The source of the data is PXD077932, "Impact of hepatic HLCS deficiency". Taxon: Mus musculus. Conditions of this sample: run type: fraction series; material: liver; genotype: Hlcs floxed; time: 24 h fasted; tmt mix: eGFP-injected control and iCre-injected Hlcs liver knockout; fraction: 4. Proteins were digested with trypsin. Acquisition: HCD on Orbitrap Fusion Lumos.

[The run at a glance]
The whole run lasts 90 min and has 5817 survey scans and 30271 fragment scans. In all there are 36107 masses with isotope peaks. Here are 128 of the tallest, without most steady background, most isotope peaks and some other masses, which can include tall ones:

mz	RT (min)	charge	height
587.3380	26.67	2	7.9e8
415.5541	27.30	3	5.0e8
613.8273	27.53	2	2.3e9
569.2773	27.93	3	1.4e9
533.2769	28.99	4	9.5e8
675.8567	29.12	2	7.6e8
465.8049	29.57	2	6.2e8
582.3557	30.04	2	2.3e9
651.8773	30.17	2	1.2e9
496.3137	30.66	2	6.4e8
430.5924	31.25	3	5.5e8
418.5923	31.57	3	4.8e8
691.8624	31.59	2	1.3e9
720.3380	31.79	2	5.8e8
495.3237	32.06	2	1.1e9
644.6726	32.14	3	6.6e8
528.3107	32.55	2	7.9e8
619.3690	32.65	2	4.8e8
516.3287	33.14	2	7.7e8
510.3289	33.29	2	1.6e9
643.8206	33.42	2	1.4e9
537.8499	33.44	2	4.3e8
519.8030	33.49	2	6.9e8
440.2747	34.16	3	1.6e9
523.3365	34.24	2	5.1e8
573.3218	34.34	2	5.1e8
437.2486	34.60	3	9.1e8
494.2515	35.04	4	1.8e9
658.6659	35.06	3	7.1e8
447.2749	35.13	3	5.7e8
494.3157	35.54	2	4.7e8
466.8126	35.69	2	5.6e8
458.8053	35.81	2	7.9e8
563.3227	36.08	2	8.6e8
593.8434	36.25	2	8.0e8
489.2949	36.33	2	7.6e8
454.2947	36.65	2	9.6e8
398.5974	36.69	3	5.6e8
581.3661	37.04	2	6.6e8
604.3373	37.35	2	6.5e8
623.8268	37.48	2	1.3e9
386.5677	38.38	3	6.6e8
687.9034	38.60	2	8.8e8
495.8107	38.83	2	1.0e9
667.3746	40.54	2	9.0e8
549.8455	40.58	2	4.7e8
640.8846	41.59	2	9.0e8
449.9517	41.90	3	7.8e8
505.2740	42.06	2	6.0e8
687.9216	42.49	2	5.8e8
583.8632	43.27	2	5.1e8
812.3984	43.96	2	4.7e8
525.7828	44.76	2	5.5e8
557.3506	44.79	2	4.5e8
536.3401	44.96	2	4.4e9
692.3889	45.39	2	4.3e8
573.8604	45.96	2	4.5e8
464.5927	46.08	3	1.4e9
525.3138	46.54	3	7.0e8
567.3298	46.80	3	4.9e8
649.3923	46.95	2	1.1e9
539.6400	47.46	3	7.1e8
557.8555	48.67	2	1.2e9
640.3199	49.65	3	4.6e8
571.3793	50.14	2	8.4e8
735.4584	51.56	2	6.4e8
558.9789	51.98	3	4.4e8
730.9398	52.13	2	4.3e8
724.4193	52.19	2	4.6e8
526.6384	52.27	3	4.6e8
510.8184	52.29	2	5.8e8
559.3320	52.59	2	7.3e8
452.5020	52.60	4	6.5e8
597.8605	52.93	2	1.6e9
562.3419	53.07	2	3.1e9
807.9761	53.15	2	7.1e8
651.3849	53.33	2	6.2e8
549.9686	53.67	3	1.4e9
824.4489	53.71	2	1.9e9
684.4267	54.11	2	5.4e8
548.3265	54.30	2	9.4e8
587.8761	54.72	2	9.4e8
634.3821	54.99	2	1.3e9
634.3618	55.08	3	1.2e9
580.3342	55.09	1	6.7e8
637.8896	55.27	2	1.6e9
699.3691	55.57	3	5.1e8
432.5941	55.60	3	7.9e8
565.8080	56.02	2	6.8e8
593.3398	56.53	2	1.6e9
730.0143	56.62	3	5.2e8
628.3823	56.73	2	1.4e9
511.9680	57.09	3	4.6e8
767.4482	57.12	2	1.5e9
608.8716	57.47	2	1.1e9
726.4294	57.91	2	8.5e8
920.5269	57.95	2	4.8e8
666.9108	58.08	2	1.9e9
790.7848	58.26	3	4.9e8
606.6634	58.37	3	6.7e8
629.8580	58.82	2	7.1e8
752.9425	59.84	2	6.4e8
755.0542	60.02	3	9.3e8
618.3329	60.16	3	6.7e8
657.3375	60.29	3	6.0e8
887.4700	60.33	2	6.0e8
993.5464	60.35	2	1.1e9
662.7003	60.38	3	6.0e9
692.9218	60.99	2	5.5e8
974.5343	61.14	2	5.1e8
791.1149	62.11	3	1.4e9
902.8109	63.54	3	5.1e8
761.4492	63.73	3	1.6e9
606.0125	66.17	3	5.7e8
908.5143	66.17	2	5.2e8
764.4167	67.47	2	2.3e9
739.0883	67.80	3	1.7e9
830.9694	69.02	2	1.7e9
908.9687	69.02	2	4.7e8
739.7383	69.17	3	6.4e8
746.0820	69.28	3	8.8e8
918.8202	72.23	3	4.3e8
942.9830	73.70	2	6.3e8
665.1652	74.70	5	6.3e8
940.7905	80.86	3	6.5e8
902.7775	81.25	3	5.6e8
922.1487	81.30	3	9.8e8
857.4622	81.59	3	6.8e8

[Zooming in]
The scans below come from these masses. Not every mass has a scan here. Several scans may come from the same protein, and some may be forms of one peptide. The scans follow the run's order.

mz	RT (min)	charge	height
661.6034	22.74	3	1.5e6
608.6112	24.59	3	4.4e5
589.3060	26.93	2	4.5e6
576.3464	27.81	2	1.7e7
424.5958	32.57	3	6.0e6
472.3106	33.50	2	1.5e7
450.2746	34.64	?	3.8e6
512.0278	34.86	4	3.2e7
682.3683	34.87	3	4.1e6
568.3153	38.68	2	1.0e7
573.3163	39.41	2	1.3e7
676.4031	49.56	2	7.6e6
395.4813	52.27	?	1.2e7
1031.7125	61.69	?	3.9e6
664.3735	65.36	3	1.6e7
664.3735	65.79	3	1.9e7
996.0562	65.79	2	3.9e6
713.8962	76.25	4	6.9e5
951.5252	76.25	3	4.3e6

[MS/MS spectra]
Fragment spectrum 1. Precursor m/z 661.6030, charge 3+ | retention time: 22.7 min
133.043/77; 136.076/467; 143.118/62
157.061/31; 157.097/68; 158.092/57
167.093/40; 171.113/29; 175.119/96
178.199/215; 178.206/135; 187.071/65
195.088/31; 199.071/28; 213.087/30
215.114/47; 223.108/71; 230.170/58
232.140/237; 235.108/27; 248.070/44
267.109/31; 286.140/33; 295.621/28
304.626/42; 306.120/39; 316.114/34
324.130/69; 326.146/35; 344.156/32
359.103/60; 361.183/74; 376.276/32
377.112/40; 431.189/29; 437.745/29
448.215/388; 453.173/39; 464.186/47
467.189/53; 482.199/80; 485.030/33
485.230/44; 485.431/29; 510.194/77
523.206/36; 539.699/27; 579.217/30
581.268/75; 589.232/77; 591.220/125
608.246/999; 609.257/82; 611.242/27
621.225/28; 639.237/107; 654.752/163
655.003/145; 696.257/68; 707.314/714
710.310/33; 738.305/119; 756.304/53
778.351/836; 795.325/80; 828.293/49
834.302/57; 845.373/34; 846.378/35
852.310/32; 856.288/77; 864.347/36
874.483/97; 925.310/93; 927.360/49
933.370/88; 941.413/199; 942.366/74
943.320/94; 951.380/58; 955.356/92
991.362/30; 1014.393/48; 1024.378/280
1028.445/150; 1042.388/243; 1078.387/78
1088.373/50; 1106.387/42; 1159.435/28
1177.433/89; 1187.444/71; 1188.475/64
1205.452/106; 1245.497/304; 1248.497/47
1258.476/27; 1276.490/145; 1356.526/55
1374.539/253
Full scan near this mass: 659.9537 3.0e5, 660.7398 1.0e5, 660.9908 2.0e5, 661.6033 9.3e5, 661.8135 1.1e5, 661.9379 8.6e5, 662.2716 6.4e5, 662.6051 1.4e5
Interpreted peaks:
- 608.25: y5
- 778.35: y7
- 707.31: y6
- 136.08: imm(Y)
- 448.22: y4
- 1245.50: y11
- 1024.38: b10-H2O
- 1374.54: y12
- 1042.39: b10
- 232.14: y2
- 941.41: y8
- 1028.45: y9
- 1276.49: b12
- 591.22: y5-NH3
- 738.31: b7
- 1205.45: b11
- 175.12: y1
- 955.36: b9
- 933.37: y17-H2O++
- 609.26: b6
- 795.33: b8
- 133.04: imm(C(cam))
- 581.27: a6
- 942.37: y17++
- 361.18: y3
- 1187.44: b11-H2O
- 324.13: internal EGH
- 157.10: b2
- 187.07: internal GE
- 1188.48: y10
- 143.12: internal AV-CO
- 359.10: internal C(+57.02)SE-H2O
- 158.09: y1-NH3
- 1356.53: y12-H2O
- 756.30: y13++
- 927.36: a9
- 1014.39: a10
- 215.11: y2-NH3
- 1248.50: a12
- 248.07: internal C(+57.02)S
- 304.63: y5++
- 377.11: internal C(+57.02)SE
- 167.09: internal GH-CO
- 306.12: internal EGH-H2O
- 453.17: internal EEGH
- 316.11: internal GEE
- 286.14: b3
- 710.31: a7
- 344.16: y3-NH3
- 195.09: internal GH
- 267.11: internal HE
- 431.19: y4-NH3
- 171.11: internal AV
- 295.62: y5-H2O++
- 235.11: internal YA
- 1258.48: b12-H2O
Suggested sequence: VGEEGHEGC(+57.02)SYAVC(+57.02)SEGR
Certainty: confident, 99%
From: Tensin-2 (Tns2, Q8CGB6)

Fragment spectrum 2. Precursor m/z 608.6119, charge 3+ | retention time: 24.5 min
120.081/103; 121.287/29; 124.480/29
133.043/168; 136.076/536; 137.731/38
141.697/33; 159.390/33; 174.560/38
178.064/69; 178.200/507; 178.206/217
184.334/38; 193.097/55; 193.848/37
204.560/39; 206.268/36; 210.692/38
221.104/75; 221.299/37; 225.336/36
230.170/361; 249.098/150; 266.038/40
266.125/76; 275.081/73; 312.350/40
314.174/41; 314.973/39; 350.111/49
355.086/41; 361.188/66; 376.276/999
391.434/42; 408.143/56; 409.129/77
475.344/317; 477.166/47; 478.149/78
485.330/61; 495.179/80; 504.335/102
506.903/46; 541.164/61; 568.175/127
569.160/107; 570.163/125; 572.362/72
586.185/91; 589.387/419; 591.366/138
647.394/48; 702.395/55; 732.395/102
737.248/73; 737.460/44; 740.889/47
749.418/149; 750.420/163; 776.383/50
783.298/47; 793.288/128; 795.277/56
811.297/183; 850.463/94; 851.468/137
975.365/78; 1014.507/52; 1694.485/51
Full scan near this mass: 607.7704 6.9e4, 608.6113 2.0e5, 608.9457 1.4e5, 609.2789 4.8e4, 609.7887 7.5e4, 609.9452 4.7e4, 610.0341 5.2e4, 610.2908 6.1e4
Interpreted peaks:
- 376.28: y1
- 136.08: imm(Y)
- 589.39: y3
- 230.17: cleaved tag
- 475.34: y2
- 811.30: b7
- 133.04: imm(C(cam))
- 249.10: b2-NH3
- 749.42: y4
- 793.29: b7-H2O
- 568.18: b4-H2O
- 569.16: b4-NH3
- 732.40: y4-NH3
- 850.46: y5
- 586.19: b4
- 409.13: b3-NH3
- 266.13: b2
- 275.08: internal C(+57.02)N
- 737.25: b6-NH3
- 572.36: y3-NH3
- 408.14: b3-H2O
- 783.30: a7
Suggested sequence: QHC(+57.02)C(+57.02)PAGYTC(+57.02)NVK(+229.16)
Certainty: confident, 99%
From: Progranulin (Grn, P28798)

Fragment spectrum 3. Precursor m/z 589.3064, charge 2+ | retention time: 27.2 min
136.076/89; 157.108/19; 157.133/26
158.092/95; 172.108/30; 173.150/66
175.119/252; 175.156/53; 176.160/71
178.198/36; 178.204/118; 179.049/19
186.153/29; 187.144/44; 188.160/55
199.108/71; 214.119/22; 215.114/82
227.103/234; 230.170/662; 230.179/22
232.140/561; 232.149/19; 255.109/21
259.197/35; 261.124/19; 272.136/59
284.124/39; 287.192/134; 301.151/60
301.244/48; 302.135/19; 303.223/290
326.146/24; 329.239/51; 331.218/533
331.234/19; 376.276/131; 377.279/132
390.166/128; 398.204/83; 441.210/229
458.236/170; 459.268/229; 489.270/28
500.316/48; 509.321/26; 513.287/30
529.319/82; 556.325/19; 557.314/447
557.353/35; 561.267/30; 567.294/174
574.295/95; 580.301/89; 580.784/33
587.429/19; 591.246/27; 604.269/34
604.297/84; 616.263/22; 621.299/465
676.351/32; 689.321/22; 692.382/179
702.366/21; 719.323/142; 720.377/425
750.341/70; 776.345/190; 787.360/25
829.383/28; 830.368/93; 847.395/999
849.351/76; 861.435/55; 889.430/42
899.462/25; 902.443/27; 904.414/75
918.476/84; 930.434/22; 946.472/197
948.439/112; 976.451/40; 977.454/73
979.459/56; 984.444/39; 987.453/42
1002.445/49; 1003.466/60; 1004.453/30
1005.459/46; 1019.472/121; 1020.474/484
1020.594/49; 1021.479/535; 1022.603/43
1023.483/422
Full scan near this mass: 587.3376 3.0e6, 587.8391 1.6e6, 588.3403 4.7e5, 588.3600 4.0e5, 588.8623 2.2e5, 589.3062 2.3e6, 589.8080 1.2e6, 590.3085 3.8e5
Interpreted peaks:
- 847.40: y7
- 230.17: cleaved tag
- 232.14: y2
- 331.22: b1
- 621.30: y5
- 557.31: b3
- 720.38: b4
- 303.22: a1
- 175.12: y1
- 227.10: internal PE
- 441.21: y4-NH3
- 946.47: b6
- 692.38: a4
- 458.24: y4
- 390.17: internal PEY
- 158.09: y1-NH3
- 830.37: y7-NH3
- 580.30: p-H2O++
- 136.08: imm(Y)
- 918.48: a6
- 215.11: y2-NH3
- 529.32: a3
- 199.11: internal PE-CO
- 750.34: y6
- 284.12: internal PEG
- 604.27: y5-NH3
- 829.38: y7-H2O
- 616.26: internal PEYPE
- 702.37: b4-H2O
- 261.12: internal YP
- 157.11: y1-H2O
Suggested sequence: (+229.16)-TPEYPEGR
Certainty: confident, 99%
From: Acetyl-CoA carboxylase 2 (Acacb, E9Q4Z2)

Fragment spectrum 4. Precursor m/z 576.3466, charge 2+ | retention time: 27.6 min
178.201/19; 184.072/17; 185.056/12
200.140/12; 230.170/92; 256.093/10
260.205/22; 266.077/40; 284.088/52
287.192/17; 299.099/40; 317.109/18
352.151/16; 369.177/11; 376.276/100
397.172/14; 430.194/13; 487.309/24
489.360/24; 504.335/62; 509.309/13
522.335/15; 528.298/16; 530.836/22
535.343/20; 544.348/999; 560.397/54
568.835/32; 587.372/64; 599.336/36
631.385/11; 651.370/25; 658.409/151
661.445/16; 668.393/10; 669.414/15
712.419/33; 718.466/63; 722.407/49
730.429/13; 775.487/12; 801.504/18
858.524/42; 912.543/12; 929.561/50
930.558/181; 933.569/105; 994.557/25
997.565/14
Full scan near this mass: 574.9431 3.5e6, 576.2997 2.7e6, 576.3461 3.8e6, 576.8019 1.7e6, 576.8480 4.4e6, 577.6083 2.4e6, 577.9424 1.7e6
Interpreted peaks:
- 544.35: p-CH4SO++
- 376.28: y1
- 230.17: cleaved tag
- 718.47: y5
- 560.40: y3
- 599.34: b5-CH4SO
- 712.42: b6-CH4SO
- 489.36: y2
- 801.50: y6-CH4SO
- 287.19: b1
- 661.45: y4
- 528.30: b4-CH4SO
Suggested sequence: (+229.16)-GM(+15.99)GTALK(+229.16)
Certainty: fairly confident, 90%
From: Prohibitin-2 (Phb2, O35129)

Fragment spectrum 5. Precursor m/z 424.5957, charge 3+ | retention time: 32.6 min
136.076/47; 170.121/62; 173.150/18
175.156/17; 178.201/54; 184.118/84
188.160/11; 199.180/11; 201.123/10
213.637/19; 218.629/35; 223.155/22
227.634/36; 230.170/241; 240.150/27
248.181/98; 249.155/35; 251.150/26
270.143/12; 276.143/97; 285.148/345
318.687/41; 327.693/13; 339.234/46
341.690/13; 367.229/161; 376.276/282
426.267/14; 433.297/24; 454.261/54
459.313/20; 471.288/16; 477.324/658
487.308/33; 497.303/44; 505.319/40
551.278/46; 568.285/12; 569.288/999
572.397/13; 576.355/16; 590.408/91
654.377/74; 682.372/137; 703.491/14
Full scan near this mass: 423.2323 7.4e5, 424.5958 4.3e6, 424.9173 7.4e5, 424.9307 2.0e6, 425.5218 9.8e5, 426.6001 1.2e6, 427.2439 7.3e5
Interpreted peaks:
- 569.29: b3
- 477.32: y2
- 285.15: b3++
- 376.28: y1
- 230.17: cleaved tag
- 367.23: b1
- 682.37: b4
- 276.14: b3-H2O++
- 590.41: y3
- 184.12: b1++
- 654.38: a4
- 454.26: b2
- 339.23: a1
- 551.28: b3-H2O
- 227.63: b2++
- 218.63: b2-H2O++
- 459.31: y2-H2O
- 426.27: a2
- 703.49: y4
- 572.40: y3-H2O
- 341.69: b4++
Suggested sequence: (+229.16)-HSDLITK(+229.16)
Certainty: confident, 99%
From: Acetyl-CoA carboxylase 2 (Acacb, E9Q4Z2)

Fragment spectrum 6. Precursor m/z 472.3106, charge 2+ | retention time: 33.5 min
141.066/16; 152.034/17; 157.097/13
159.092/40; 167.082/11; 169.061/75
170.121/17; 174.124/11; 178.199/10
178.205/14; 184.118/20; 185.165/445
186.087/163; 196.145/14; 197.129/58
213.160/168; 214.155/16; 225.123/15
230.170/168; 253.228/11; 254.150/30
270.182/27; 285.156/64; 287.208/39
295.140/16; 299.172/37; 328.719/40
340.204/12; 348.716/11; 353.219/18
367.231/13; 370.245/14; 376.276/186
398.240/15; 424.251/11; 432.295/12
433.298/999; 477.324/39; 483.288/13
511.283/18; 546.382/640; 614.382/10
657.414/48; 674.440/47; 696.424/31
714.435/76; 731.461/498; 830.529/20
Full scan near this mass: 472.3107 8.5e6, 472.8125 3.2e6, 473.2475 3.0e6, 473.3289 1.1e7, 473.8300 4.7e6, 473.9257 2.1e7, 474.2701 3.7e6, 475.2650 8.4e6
Interpreted peaks:
- 433.30: y2
- 546.38: y3
- 731.46: y5
- 185.17: a2
- 376.28: y1
- 213.16: b2
- 230.17: cleaved tag
- 186.09: internal GQ
- 714.44: y5-NH3
- 285.16: internal VGQ
- 657.41: y4-NH3
- 674.44: y4
- 299.17: internal GQL
- 270.18: b3
- 830.53: y6
- 398.24: b4
- 370.25: a4
- 157.10: internal VG
Suggested sequence: LVGQLGK(+229.16)
Certainty: confident, 99%
From: Acetyl-CoA carboxylase 2 (Acacb, E9Q4Z2)

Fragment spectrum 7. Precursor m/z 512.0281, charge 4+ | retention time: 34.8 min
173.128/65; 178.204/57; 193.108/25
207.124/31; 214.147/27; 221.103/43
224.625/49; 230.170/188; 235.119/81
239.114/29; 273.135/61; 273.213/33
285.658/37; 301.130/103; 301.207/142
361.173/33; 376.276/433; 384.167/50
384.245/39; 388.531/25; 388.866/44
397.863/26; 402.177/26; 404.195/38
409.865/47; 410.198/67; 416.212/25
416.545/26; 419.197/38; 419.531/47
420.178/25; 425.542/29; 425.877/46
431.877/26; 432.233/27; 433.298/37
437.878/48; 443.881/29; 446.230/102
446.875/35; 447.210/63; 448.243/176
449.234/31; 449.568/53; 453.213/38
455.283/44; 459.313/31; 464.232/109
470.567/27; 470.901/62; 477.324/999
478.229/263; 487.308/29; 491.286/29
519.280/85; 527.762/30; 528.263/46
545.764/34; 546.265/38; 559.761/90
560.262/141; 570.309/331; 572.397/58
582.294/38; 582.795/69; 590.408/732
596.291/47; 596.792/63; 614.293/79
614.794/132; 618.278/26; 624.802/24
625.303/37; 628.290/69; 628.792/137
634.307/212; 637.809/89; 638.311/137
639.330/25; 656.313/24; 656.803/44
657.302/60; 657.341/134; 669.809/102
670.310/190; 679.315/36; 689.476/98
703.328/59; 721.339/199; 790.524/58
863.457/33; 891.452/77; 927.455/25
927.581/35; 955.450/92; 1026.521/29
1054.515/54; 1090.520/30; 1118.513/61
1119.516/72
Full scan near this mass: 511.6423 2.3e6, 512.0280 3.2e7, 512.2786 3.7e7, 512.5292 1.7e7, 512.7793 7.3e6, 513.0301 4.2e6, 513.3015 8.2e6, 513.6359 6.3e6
Interpreted peaks:
- 477.32: y2
- 590.41: y3
- 376.28: y1
- 570.31: b4-CH4SO
- 478.23: b7++
- 634.31: b4
- 721.34: b5
- 230.17: cleaved tag
- 448.24: b2
- 301.21: b1
- 657.34: b5-CH4SO
- 301.13: internal HY
- 669.81: b10-H2O++
- 689.48: y4
- 955.45: b7
- 559.76: b8++
- 519.28: b3
- 235.12: internal PH
- 891.45: b7-CH4SO
- 1119.52: b8 isotope
- 628.29: b9++
- 1118.51: b8
- 273.14: internal HY-CO
- 703.33: b5-H2O
- 572.40: y3-H2O
- 790.52: y5
- 1054.52: b8-CH4SO
- 384.17: internal YHT-H2O
- 419.53: b9+++ isotope
- 455.28: b3-CH4SO
- 221.10: internal HT-H2O
- 384.25: b2-CH4SO
- 419.20: b9+++
- 927.58: y6
- 273.21: a1
- 207.12: internal PH-CO
- 459.31: y2-H2O
- 1090.52: a8
- 239.11: internal HT
- 491.29: a3
- 402.18: internal YHT
- 927.46: a7
Suggested sequence: (+229.16)-AM(+15.99)ADSPHYHTVLTK(+229.16)
Certainty: confident, 99%
From: Cystathionine beta-synthase (Cbs, Q91WT9)

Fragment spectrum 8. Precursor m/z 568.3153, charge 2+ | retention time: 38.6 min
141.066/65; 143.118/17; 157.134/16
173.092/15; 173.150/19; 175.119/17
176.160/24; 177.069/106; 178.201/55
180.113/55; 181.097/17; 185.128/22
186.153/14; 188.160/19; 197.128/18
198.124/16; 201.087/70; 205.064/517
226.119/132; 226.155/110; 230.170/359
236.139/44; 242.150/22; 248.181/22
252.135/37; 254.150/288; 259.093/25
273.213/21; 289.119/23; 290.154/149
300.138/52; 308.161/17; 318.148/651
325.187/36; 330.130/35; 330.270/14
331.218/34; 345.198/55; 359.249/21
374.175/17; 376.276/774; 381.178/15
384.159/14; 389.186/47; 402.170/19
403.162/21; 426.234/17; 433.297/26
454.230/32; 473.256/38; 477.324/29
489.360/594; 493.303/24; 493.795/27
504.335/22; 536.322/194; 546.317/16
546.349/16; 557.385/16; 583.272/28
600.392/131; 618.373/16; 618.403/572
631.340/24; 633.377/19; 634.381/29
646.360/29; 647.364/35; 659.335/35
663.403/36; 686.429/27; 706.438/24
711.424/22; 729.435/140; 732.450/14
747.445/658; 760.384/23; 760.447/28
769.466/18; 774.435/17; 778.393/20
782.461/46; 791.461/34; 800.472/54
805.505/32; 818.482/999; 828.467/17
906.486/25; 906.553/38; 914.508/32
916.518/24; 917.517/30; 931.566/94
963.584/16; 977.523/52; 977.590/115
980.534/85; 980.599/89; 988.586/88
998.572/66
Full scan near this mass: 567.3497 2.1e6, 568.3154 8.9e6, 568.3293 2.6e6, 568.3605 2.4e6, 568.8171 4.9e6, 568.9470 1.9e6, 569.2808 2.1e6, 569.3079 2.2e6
Interpreted peaks:
- 818.48: y5
- 376.28: y1
- 747.45: y4
- 318.15: b3
- 489.36: y2
- 618.40: y3
- 205.06: b2
- 230.17: cleaved tag
- 254.15: b3-CH4SO
- 290.15: a3
- 729.44: y4-H2O
- 600.39: y3-H2O
- 177.07: a2
- 931.57: y6
- 988.59: y7
- 201.09: internal AE
- 141.07: b2-CH4SO
- 800.47: y5-H2O
- 300.14: b3-H2O
- 389.19: b4
- 325.19: b4-CH4SO
- 330.13: internal AEE
- 454.23: b5-CH4SO
- 583.27: b6-CH4SO
- 259.09: internal EE
- 185.13: internal LA
- 242.15: internal GLA
- 359.25: y1-NH3
- 157.13: internal LA-CO
- 173.09: internal AE-CO
Suggested sequence: M(+15.99)GLAEEIK(+229.16)
Certainty: confident, 99%
From: Acetyl-CoA carboxylase 2 (Acacb, E9Q4Z2)

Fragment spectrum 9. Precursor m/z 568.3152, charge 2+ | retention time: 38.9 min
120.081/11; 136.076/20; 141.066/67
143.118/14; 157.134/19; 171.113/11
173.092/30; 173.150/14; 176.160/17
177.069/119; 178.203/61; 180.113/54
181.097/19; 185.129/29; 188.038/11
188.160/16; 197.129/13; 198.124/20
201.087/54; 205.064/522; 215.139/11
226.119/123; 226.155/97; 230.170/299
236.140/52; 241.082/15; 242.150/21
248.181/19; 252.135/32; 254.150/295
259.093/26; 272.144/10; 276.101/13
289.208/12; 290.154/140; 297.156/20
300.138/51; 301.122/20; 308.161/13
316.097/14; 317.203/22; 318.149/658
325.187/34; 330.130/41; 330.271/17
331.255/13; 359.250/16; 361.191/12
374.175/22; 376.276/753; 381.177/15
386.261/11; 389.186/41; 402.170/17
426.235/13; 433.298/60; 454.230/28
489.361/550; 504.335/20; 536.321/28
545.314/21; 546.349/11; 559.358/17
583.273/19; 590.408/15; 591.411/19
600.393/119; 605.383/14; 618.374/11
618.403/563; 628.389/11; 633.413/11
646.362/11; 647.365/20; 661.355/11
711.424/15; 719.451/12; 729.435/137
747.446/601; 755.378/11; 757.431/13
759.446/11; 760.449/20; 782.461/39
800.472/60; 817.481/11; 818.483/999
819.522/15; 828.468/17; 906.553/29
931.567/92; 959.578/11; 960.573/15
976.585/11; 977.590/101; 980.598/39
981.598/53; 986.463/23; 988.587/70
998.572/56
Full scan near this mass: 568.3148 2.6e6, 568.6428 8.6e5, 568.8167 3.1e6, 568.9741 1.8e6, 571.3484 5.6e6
The same precursor as scan 8 and at about the same time. Shared peaks include that scan's b4, y1, y2, y3, y4, y5, y6 and y7.
Interpreted peaks:
- 818.48: y5
- 376.28: y1
- 318.15: b3
- 747.45: y4
- 618.40: y3
- 489.36: y2
- 205.06: b2
- 230.17: cleaved tag
- 254.15: b3-CH4SO
- 290.15: a3
- 729.44: y4-H2O
- 600.39: y3-H2O
- 177.07: a2
- 931.57: y6
- 988.59: y7
- 141.07: b2-CH4SO
- 800.47: y5-H2O
- 201.09: internal AE
- 300.14: b3-H2O
- 389.19: b4
- 330.13: internal AEE
- 325.19: b4-CH4SO
- 173.09: internal AE-CO
- 185.13: internal LA
- 454.23: b5-CH4SO
- 259.09: internal EE
- 242.15: internal GLA
- 157.13: internal LA-CO
- 583.27: b6-CH4SO
- 359.25: y1-NH3
- 241.08: internal EE-H2O
- 143.12: internal GL-CO
- 361.19: a4
- 171.11: internal GL
Suggested sequence: M(+15.99)GLAEEIK(+229.16)
Certainty: confident, 99%
From: Acetyl-CoA carboxylase 2 (Acacb, E9Q4Z2)

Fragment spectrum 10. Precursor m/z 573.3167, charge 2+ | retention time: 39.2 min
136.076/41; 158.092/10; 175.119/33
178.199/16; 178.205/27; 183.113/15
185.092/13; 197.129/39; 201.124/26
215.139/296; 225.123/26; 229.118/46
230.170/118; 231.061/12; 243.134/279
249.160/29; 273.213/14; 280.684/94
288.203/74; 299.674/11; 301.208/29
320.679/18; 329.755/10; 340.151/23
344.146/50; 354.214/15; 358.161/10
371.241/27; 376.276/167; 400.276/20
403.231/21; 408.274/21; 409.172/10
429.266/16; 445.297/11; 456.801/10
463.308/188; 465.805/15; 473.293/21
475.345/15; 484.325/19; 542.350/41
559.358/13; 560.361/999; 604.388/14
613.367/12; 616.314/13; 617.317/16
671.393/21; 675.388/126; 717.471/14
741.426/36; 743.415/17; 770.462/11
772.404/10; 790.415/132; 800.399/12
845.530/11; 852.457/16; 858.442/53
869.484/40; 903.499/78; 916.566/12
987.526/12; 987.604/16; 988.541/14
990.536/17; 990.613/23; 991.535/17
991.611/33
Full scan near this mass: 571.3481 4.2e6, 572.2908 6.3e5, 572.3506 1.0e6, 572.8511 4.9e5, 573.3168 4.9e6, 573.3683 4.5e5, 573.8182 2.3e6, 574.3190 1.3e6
Interpreted peaks:
- 560.36: y3
- 215.14: a2
- 243.13: b2
- 463.31: y2
- 376.28: y1
- 790.42: y5
- 675.39: y4
- 230.17: cleaved tag
- 903.50: y6
- 344.15: internal LDD
- 229.12: internal LD
- 542.35: y3-H2O
- 201.12: internal LD-CO
- 225.12: b2-H2O
- 340.15: internal ELD-H2O
- 185.09: internal PS
- 231.06: internal DD
- 445.30: y2-H2O
- 358.16: internal ELD
- 772.40: y5-H2O
Suggested sequence: LELDDPSK(+229.16)
Certainty: confident, 99%
From: Acetyl-CoA carboxylase 2 (Acacb, E9Q4Z2)

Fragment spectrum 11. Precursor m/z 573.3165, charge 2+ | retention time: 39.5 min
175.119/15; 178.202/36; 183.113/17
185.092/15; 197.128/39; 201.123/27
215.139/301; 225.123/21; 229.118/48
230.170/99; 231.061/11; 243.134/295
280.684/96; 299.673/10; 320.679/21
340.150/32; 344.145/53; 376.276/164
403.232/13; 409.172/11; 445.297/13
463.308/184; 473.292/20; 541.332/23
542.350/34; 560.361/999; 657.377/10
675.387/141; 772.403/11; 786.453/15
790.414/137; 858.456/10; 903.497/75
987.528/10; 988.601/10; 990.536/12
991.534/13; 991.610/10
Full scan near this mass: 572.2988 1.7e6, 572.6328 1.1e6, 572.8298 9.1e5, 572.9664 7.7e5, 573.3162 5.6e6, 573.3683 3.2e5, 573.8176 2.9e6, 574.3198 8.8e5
Same precursor as scan 10 and at about the same time. The peaks in common include that scan's b2, y1, y2, y3, y4, y5 and y6.
Interpreted peaks:
- 560.36: y3
- 215.14: a2
- 243.13: b2
- 463.31: y2
- 376.28: y1
- 675.39: y4
- 790.41: y5
- 230.17: cleaved tag
- 903.50: y6
- 344.15: internal LDD
- 229.12: internal LD
- 542.35: y3-H2O
- 201.12: internal LD-CO
- 225.12: b2-H2O
- 185.09: internal PS
- 445.30: y2-H2O
- 231.06: internal DD
- 772.40: y5-H2O
- 657.38: y4-H2O
Suggested sequence: LELDDPSK(+229.16)
Certainty: confident, 99%
From: Acetyl-CoA carboxylase 2 (Acacb, E9Q4Z2)

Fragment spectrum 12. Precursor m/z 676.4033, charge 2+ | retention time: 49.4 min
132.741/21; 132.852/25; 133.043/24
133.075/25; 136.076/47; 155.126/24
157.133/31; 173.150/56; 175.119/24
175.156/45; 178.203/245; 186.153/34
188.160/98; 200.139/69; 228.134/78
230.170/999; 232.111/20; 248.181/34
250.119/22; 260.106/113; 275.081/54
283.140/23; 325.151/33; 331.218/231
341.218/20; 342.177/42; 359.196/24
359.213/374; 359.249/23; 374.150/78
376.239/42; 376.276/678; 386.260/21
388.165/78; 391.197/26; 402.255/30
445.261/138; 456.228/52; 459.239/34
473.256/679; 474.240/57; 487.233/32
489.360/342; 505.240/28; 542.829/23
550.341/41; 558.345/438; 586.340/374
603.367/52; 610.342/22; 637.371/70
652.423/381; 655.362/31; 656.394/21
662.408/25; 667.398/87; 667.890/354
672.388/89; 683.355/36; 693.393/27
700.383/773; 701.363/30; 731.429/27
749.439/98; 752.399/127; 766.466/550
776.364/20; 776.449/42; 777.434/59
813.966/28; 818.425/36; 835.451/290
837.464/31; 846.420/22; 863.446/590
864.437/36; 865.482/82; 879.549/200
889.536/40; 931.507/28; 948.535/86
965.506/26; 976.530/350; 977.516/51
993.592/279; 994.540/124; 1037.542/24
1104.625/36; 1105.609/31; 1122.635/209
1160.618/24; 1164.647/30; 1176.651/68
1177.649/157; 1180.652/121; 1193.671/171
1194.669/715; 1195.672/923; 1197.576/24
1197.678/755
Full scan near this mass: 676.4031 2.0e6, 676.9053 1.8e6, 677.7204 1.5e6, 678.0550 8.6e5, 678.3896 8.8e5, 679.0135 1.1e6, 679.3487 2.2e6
Interpreted peaks:
- 230.17: cleaved tag
- 700.38: b4
- 473.26: b2
- 376.28: y1
- 863.45: b5
- 766.47: y4
- 558.35: a3
- 652.42: y3
- 359.21: b1
- 586.34: b3
- 667.89: p-NH3++
- 976.53: b6
- 489.36: y2
- 835.45: a5
- 993.59: y6
- 331.22: a1
- 879.55: y5
- 445.26: a2
- 749.44: y4-NH3
- 672.39: a4
- 667.40: p-H2O++
- 948.54: a6
- 228.13: internal NI
- 200.14: internal NI-CO
- 456.23: b2-NH3
- 136.08: imm(Y)
- 342.18: internal NIN
- 683.36: b4-NH3
- 505.24: internal NINY
- 391.20: internal INY
- 359.25: y1-NH3
- 846.42: b5-NH3
Suggested sequence: (+229.16)-ENINYLK(+229.16)
Certainty: confident, 99%
From: Acetyl-CoA carboxylase 2 (Acacb, E9Q4Z2)

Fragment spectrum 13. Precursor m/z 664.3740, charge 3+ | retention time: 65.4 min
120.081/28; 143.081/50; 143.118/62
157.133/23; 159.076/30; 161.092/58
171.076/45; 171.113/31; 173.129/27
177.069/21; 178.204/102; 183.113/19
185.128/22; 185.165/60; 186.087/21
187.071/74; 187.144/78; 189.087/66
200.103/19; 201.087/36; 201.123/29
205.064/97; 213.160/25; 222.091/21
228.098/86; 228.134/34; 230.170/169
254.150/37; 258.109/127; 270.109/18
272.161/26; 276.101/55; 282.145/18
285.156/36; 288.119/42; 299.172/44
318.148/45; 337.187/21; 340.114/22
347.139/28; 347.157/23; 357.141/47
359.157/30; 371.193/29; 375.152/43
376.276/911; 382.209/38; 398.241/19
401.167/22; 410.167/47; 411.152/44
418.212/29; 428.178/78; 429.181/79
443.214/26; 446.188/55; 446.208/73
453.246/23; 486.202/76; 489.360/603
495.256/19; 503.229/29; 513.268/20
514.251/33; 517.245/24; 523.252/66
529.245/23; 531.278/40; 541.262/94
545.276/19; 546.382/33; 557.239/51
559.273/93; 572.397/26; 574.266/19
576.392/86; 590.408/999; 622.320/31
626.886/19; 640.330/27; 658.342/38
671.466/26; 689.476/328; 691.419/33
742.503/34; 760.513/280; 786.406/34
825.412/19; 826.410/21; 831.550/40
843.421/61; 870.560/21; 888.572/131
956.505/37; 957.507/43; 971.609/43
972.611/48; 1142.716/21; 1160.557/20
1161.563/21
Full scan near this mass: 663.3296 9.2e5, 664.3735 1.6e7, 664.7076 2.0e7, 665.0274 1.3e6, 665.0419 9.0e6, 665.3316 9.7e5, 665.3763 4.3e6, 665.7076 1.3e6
Interpreted peaks:
- 590.41: y3
- 376.28: y1
- 489.36: y2
- 689.48: y4
- 760.51: y5
- 230.17: cleaved tag
- 888.57: y7
- 258.11: internal GEA
- 205.06: internal M(+15.99)G
- 541.26: b6-H2O
- 559.27: b6
- 228.10: b3-H2O
- 428.18: b5-H2O
- 187.07: internal GE
- 446.21: internal QGLM(+15.99)
- 189.09: b2
- 143.12: internal GL-CO
- 843.42: b9
- 185.17: internal LV-CO
- 161.09: a2
- 276.10: internal M(+15.99)GA
- 446.19: b5
- 143.08: internal AA
- 972.61: y8-CH4SO isotope
- 357.14: b4-H2O
- 171.08: b2-H2O
- 318.15: internal GLM(+15.99)
- 299.17: internal QGL
- 957.51: b10 isotope
- 375.15: b4
- 971.61: y8-CH4SO
- 288.12: internal TGE
- 531.28: a6
- 831.55: y6
- 658.34: b7
- 254.15: internal AVT-H2O
- 956.51: b10
- 201.09: internal EA
- 285.16: internal VQG
- 228.13: internal VQ
- 786.41: b8
- 742.50: y5-H2O
- 171.11: internal GL
- 159.08: internal TG
- 359.16: internal TGEA
- 201.12: internal VT
- 371.19: internal GEAL
- 347.14: internal M(+15.99)GAA
- 173.13: internal VT-CO
- 640.33: b7-H2O
- 272.16: internal AVT
- 572.40: y3-H2O
- 671.47: y4-H2O
- 213.16: internal LV
- 347.16: a4
- 157.13: internal AL-CO
- 185.13: internal AL
- 177.07: internal M(+15.99)G-CO
- 186.09: internal QG
- 1161.56: b12 isotope
- 870.56: y7-H2O
- 1160.56: b12
- 200.10: internal GAA
- 398.24: internal LVQG
- 183.11: internal VT-H2O
- 825.41: b9-H2O
- 270.11: internal TGE-H2O
Suggested sequence: STGEALVQGLM(+15.99)GAAVTLK(+229.16)
Certainty: confident, 99%
From: Ubiquinone biosynthesis protein COQ9, mitochondrial (Coq9, Q8K1Z0)

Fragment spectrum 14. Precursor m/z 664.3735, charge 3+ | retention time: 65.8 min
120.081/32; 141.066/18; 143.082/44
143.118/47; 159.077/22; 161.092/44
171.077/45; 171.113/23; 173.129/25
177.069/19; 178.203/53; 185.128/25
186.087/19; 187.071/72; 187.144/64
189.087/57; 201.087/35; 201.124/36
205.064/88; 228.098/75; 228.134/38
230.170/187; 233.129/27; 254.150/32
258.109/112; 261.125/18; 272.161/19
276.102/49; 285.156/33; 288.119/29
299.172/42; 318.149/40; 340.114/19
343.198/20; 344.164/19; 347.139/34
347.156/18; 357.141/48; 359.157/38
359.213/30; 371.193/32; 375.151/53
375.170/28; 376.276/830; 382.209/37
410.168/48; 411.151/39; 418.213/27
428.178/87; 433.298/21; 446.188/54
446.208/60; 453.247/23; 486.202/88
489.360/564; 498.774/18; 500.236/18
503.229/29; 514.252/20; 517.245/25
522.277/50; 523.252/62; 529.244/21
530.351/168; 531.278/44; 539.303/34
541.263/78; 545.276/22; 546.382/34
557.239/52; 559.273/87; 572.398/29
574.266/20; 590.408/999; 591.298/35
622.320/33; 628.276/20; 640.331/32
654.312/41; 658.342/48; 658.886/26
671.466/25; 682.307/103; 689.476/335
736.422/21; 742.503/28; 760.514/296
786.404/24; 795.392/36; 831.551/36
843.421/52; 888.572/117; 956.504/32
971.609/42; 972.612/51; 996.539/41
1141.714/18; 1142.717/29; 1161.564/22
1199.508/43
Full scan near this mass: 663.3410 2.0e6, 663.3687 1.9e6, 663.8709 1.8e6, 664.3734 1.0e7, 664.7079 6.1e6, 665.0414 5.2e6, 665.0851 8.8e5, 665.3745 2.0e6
Same precursor as scan 13 and at about the same time. The peaks in common include that scan's b10, y1, y2, y3, y4, y5, y6 and y7.
Interpreted peaks:
- 590.41: y3
- 376.28: y1
- 489.36: y2
- 689.48: y4
- 760.51: y5
- 230.17: cleaved tag
- 888.57: y7
- 258.11: internal GEA
- 205.06: internal M(+15.99)G
- 559.27: b6
- 428.18: b5-H2O
- 541.26: b6-H2O
- 228.10: b3-H2O
- 187.07: internal GE
- 446.21: internal QGLM(+15.99)
- 189.09: b2
- 446.19: b5
- 375.15: b4
- 843.42: b9
- 972.61: y8-CH4SO isotope
- 276.10: internal M(+15.99)GA
- 357.14: b4-H2O
- 658.34: b7
- 143.12: internal GL-CO
- 171.08: b2-H2O
- 161.09: a2
- 531.28: a6
- 143.08: internal AA
- 971.61: y8-CH4SO
- 299.17: internal QGL
- 318.15: internal GLM(+15.99)
- 359.16: internal TGEA
- 228.13: internal VQ
- 831.55: y6
- 201.12: internal VT
- 201.09: internal EA
- 347.14: internal M(+15.99)GAA
- 285.16: internal VQG
- 640.33: b7-H2O
- 371.19: internal GEAL
- 254.15: internal AVT-H2O
- 956.50: b10
- 572.40: y3-H2O
- 288.12: internal TGE
- 742.50: y5-H2O
- 375.17: internal GLM(+15.99)G
- 173.13: internal VT-CO
- 185.13: internal AL
- 671.47: y4-H2O
- 786.40: b8
- 171.11: internal GL
- 159.08: internal TG
- 343.20: internal AAVT
- 272.16: internal AVT
- 186.09: internal QG
- 177.07: internal M(+15.99)G-CO
- 141.07: internal TG-H2O
- 1141.71: y10-CH4SO
- 261.13: internal LM(+15.99)
- 347.16: a4
Suggested sequence: STGEALVQGLM(+15.99)GAAVTLK(+229.16)
Certainty: confident, 99%
From: Ubiquinone biosynthesis protein COQ9, mitochondrial (Coq9, Q8K1Z0)

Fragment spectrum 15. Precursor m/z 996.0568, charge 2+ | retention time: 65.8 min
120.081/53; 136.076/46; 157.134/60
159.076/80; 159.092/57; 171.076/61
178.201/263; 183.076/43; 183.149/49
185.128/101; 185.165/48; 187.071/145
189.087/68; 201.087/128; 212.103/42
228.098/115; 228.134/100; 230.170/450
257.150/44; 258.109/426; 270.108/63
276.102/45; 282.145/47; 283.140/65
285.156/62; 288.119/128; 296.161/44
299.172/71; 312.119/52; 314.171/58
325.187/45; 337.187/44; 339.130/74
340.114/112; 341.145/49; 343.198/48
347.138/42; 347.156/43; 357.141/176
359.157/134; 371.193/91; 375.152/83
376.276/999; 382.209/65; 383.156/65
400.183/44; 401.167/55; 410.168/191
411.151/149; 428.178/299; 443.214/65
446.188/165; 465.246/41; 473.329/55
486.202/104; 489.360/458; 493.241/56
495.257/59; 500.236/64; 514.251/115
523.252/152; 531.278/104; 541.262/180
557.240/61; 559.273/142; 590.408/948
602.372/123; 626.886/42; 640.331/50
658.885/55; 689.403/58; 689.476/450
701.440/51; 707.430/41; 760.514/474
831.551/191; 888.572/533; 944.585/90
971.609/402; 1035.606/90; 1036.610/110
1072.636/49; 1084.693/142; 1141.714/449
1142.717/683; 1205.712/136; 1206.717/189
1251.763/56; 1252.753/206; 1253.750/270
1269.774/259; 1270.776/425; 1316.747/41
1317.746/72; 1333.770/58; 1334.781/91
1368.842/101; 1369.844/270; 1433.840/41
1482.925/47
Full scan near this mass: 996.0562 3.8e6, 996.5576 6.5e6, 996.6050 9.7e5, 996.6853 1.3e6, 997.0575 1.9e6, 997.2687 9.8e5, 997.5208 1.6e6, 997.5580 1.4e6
The same neutral mass as scan 14, in a different charge state and at about the same time. Shared peaks include that scan's b6, y1, y2, y3, y4, y5, y6 and y7.
Interpreted peaks:
- 376.28: y1
- 590.41: y3
- 888.57: y7
- 760.51: y5
- 489.36: y2
- 689.48: y4
- 230.17: cleaved tag
- 1141.71: y10-CH4SO
- 258.11: internal GEA
- 971.61: y8-CH4SO
- 428.18: b5-H2O
- 1269.77: y11-CH4SO
- 831.55: y6
- 1206.72: y10 isotope
- 541.26: b6-H2O
- 357.14: b4-H2O
- 446.19: b5
- 559.27: b6
- 1084.69: y9-CH4SO
- 1205.71: y10
- 359.16: internal TGEA
- 288.12: internal TGE
- 228.10: b3-H2O
- 1036.61: y8 isotope
- 531.28: a6
- 1368.84: y12-CH4SO
- 371.19: internal GEAL
- 1334.78: y11 isotope
- 1035.61: y8
- 375.15: b4
- 299.17: internal QGL
- 189.09: b2
- 270.11: internal TGE-H2O
- 285.16: internal VQG
- 171.08: b2-H2O
- 314.17: internal EAL
- 1333.77: y11
- 640.33: b7-H2O
- 343.20: internal AAVT
- 276.10: internal M(+15.99)GA
- 296.16: internal EAL-H2O
- 347.16: a4
- 347.14: internal M(+15.99)GAA
- 1316.75: y11-NH3
Suggested sequence: STGEALVQGLM(+15.99)GAAVTLK(+229.16)
Certainty: confident, 99%
From: Ubiquinone biosynthesis protein COQ9, mitochondrial (Coq9, Q8K1Z0)

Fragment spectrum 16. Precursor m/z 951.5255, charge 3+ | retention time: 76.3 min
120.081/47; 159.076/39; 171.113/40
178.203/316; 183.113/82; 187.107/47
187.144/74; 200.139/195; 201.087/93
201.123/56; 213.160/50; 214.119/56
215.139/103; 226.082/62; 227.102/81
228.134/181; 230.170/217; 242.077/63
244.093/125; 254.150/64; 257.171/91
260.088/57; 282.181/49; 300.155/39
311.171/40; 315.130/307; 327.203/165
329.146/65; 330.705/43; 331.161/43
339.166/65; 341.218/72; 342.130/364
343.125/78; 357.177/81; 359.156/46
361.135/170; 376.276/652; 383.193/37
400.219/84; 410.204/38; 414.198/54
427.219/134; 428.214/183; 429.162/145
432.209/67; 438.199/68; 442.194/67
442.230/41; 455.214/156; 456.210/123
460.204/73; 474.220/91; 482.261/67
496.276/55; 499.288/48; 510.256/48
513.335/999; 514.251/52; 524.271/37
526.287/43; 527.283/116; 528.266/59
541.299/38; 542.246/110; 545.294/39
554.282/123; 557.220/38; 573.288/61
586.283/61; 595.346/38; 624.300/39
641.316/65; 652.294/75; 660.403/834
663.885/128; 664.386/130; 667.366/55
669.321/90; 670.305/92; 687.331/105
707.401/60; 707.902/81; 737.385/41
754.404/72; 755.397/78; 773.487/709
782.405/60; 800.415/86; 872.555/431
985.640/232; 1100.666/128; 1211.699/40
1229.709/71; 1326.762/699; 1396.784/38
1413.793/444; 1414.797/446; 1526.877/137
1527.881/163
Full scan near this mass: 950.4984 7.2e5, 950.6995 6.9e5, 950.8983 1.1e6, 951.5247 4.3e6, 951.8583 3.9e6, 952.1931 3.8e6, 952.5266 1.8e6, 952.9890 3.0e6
Interpreted peaks:
- 513.34: y2
- 660.40: y3
- 773.49: y4
- 1326.76: y9
- 376.28: y1
- 1414.80: y10 isotope
- 1413.79: y10
- 872.56: y5
- 342.13: internal PED
- 315.13: internal AEN
- 985.64: y6
- 230.17: cleaved tag
- 200.14: internal NL-CO
- 428.21: internal AENL
- 228.13: internal NL
- 361.14: internal TGSD
- 327.20: internal VNL
- 1527.88: y11 isotope
- 455.21: internal PEDI
- 429.16: internal SPED
- 1526.88: y11
- 427.22: internal LSPE
- 664.39: y9++ isotope
- 1100.67: y7
- 663.89: y9++
- 244.09: internal EN
- 554.28: internal PEDIV
- 456.21: b5-H2O
- 687.33: b7
- 215.14: b2
- 201.09: internal AE
- 670.31: b7-NH3
- 257.17: y2++
- 474.22: b5
- 669.32: b7-H2O
- 800.42: b8
- 183.11: internal LS-H2O
- 227.10: internal PE
- 357.18: internal ENL
- 707.90: y10++ isotope
- 187.14: a2
- 341.22: internal NLL
- 1229.71: y8
- 339.17: internal ENL-H2O
- 329.15: internal DVN
- 254.15: b3-H2O
- 242.08: internal GSD-H2O
- 226.08: internal EN-H2O
- 573.29: b6
- 782.41: b8-H2O
- 707.40: y10++
- 260.09: internal GSD
- 201.12: internal LS
- 214.12: internal VN
- 667.37: internal PEDIVL
- 414.20: internal VAEN
- 213.16: internal LV
- 120.08: imm(F)
- 359.16: internal GSDV
- 330.71: y3++
- 442.23: internal DVNL
- 1211.70: y8-H2O
- 171.11: internal VA
- 545.29: a6
- 300.16: internal VAE
- 159.08: internal TG
Suggested sequence: LTGSDVNLVAENLLSPEDIVLFHK(+229.16)
Certainty: confident, 99%
From: Low-density lipoprotein receptor (Ldlr, P35951)

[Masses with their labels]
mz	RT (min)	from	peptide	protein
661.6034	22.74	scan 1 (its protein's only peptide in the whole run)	VGEEGHEGC(+57.02)SYAVC(+57.02)SEGR	Tns2 (rests on one peptide)
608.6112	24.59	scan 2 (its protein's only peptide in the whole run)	QHC(+57.02)C(+57.02)PAGYTC(+57.02)NVK(+229.16)	Grn (rests on one peptide)
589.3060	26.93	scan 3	(+229.16)-TPEYPEGR	Acacb
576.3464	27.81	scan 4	(+229.16)-GM(+15.99)GTALK(+229.16)	Phb2
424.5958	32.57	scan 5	(+229.16)-HSDLITK(+229.16)	Acacb
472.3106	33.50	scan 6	LVGQLGK(+229.16)	Acacb
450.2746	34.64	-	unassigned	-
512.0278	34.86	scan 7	(+229.16)-AM(+15.99)ADSPHYHTVLTK(+229.16)	Cbs
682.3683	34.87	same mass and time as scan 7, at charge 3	(+229.16)-AM(+15.99)ADSPHYHTVLTK(+229.16)	Cbs
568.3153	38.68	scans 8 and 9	M(+15.99)GLAEEIK(+229.16)	Acacb
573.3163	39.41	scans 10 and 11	LELDDPSK(+229.16)	Acacb
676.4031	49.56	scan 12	(+229.16)-ENINYLK(+229.16)	Acacb
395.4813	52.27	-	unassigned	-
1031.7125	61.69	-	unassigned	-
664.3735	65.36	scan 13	STGEALVQGLM(+15.99)GAAVTLK(+229.16)	Coq9
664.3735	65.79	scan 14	STGEALVQGLM(+15.99)GAAVTLK(+229.16)	Coq9
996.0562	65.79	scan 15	STGEALVQGLM(+15.99)GAAVTLK(+229.16)	Coq9
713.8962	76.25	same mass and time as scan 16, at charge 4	LTGSDVNLVAENLLSPEDIVLFHK(+229.16)	Ldlr
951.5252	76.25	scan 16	LTGSDVNLVAENLLSPEDIVLFHK(+229.16)	Ldlr

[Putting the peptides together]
- Scans 3, 5, 6, 8, 9, 10, 11 and 12: 6 peptides of Acetyl-CoA carboxylase 2 (Acacb, E9Q4Z2). These scans cover residues 951-958, 1538-1544, 1769-1776, 1825-1832, 2248-2254 and 2391-2397 of its 2448 residues.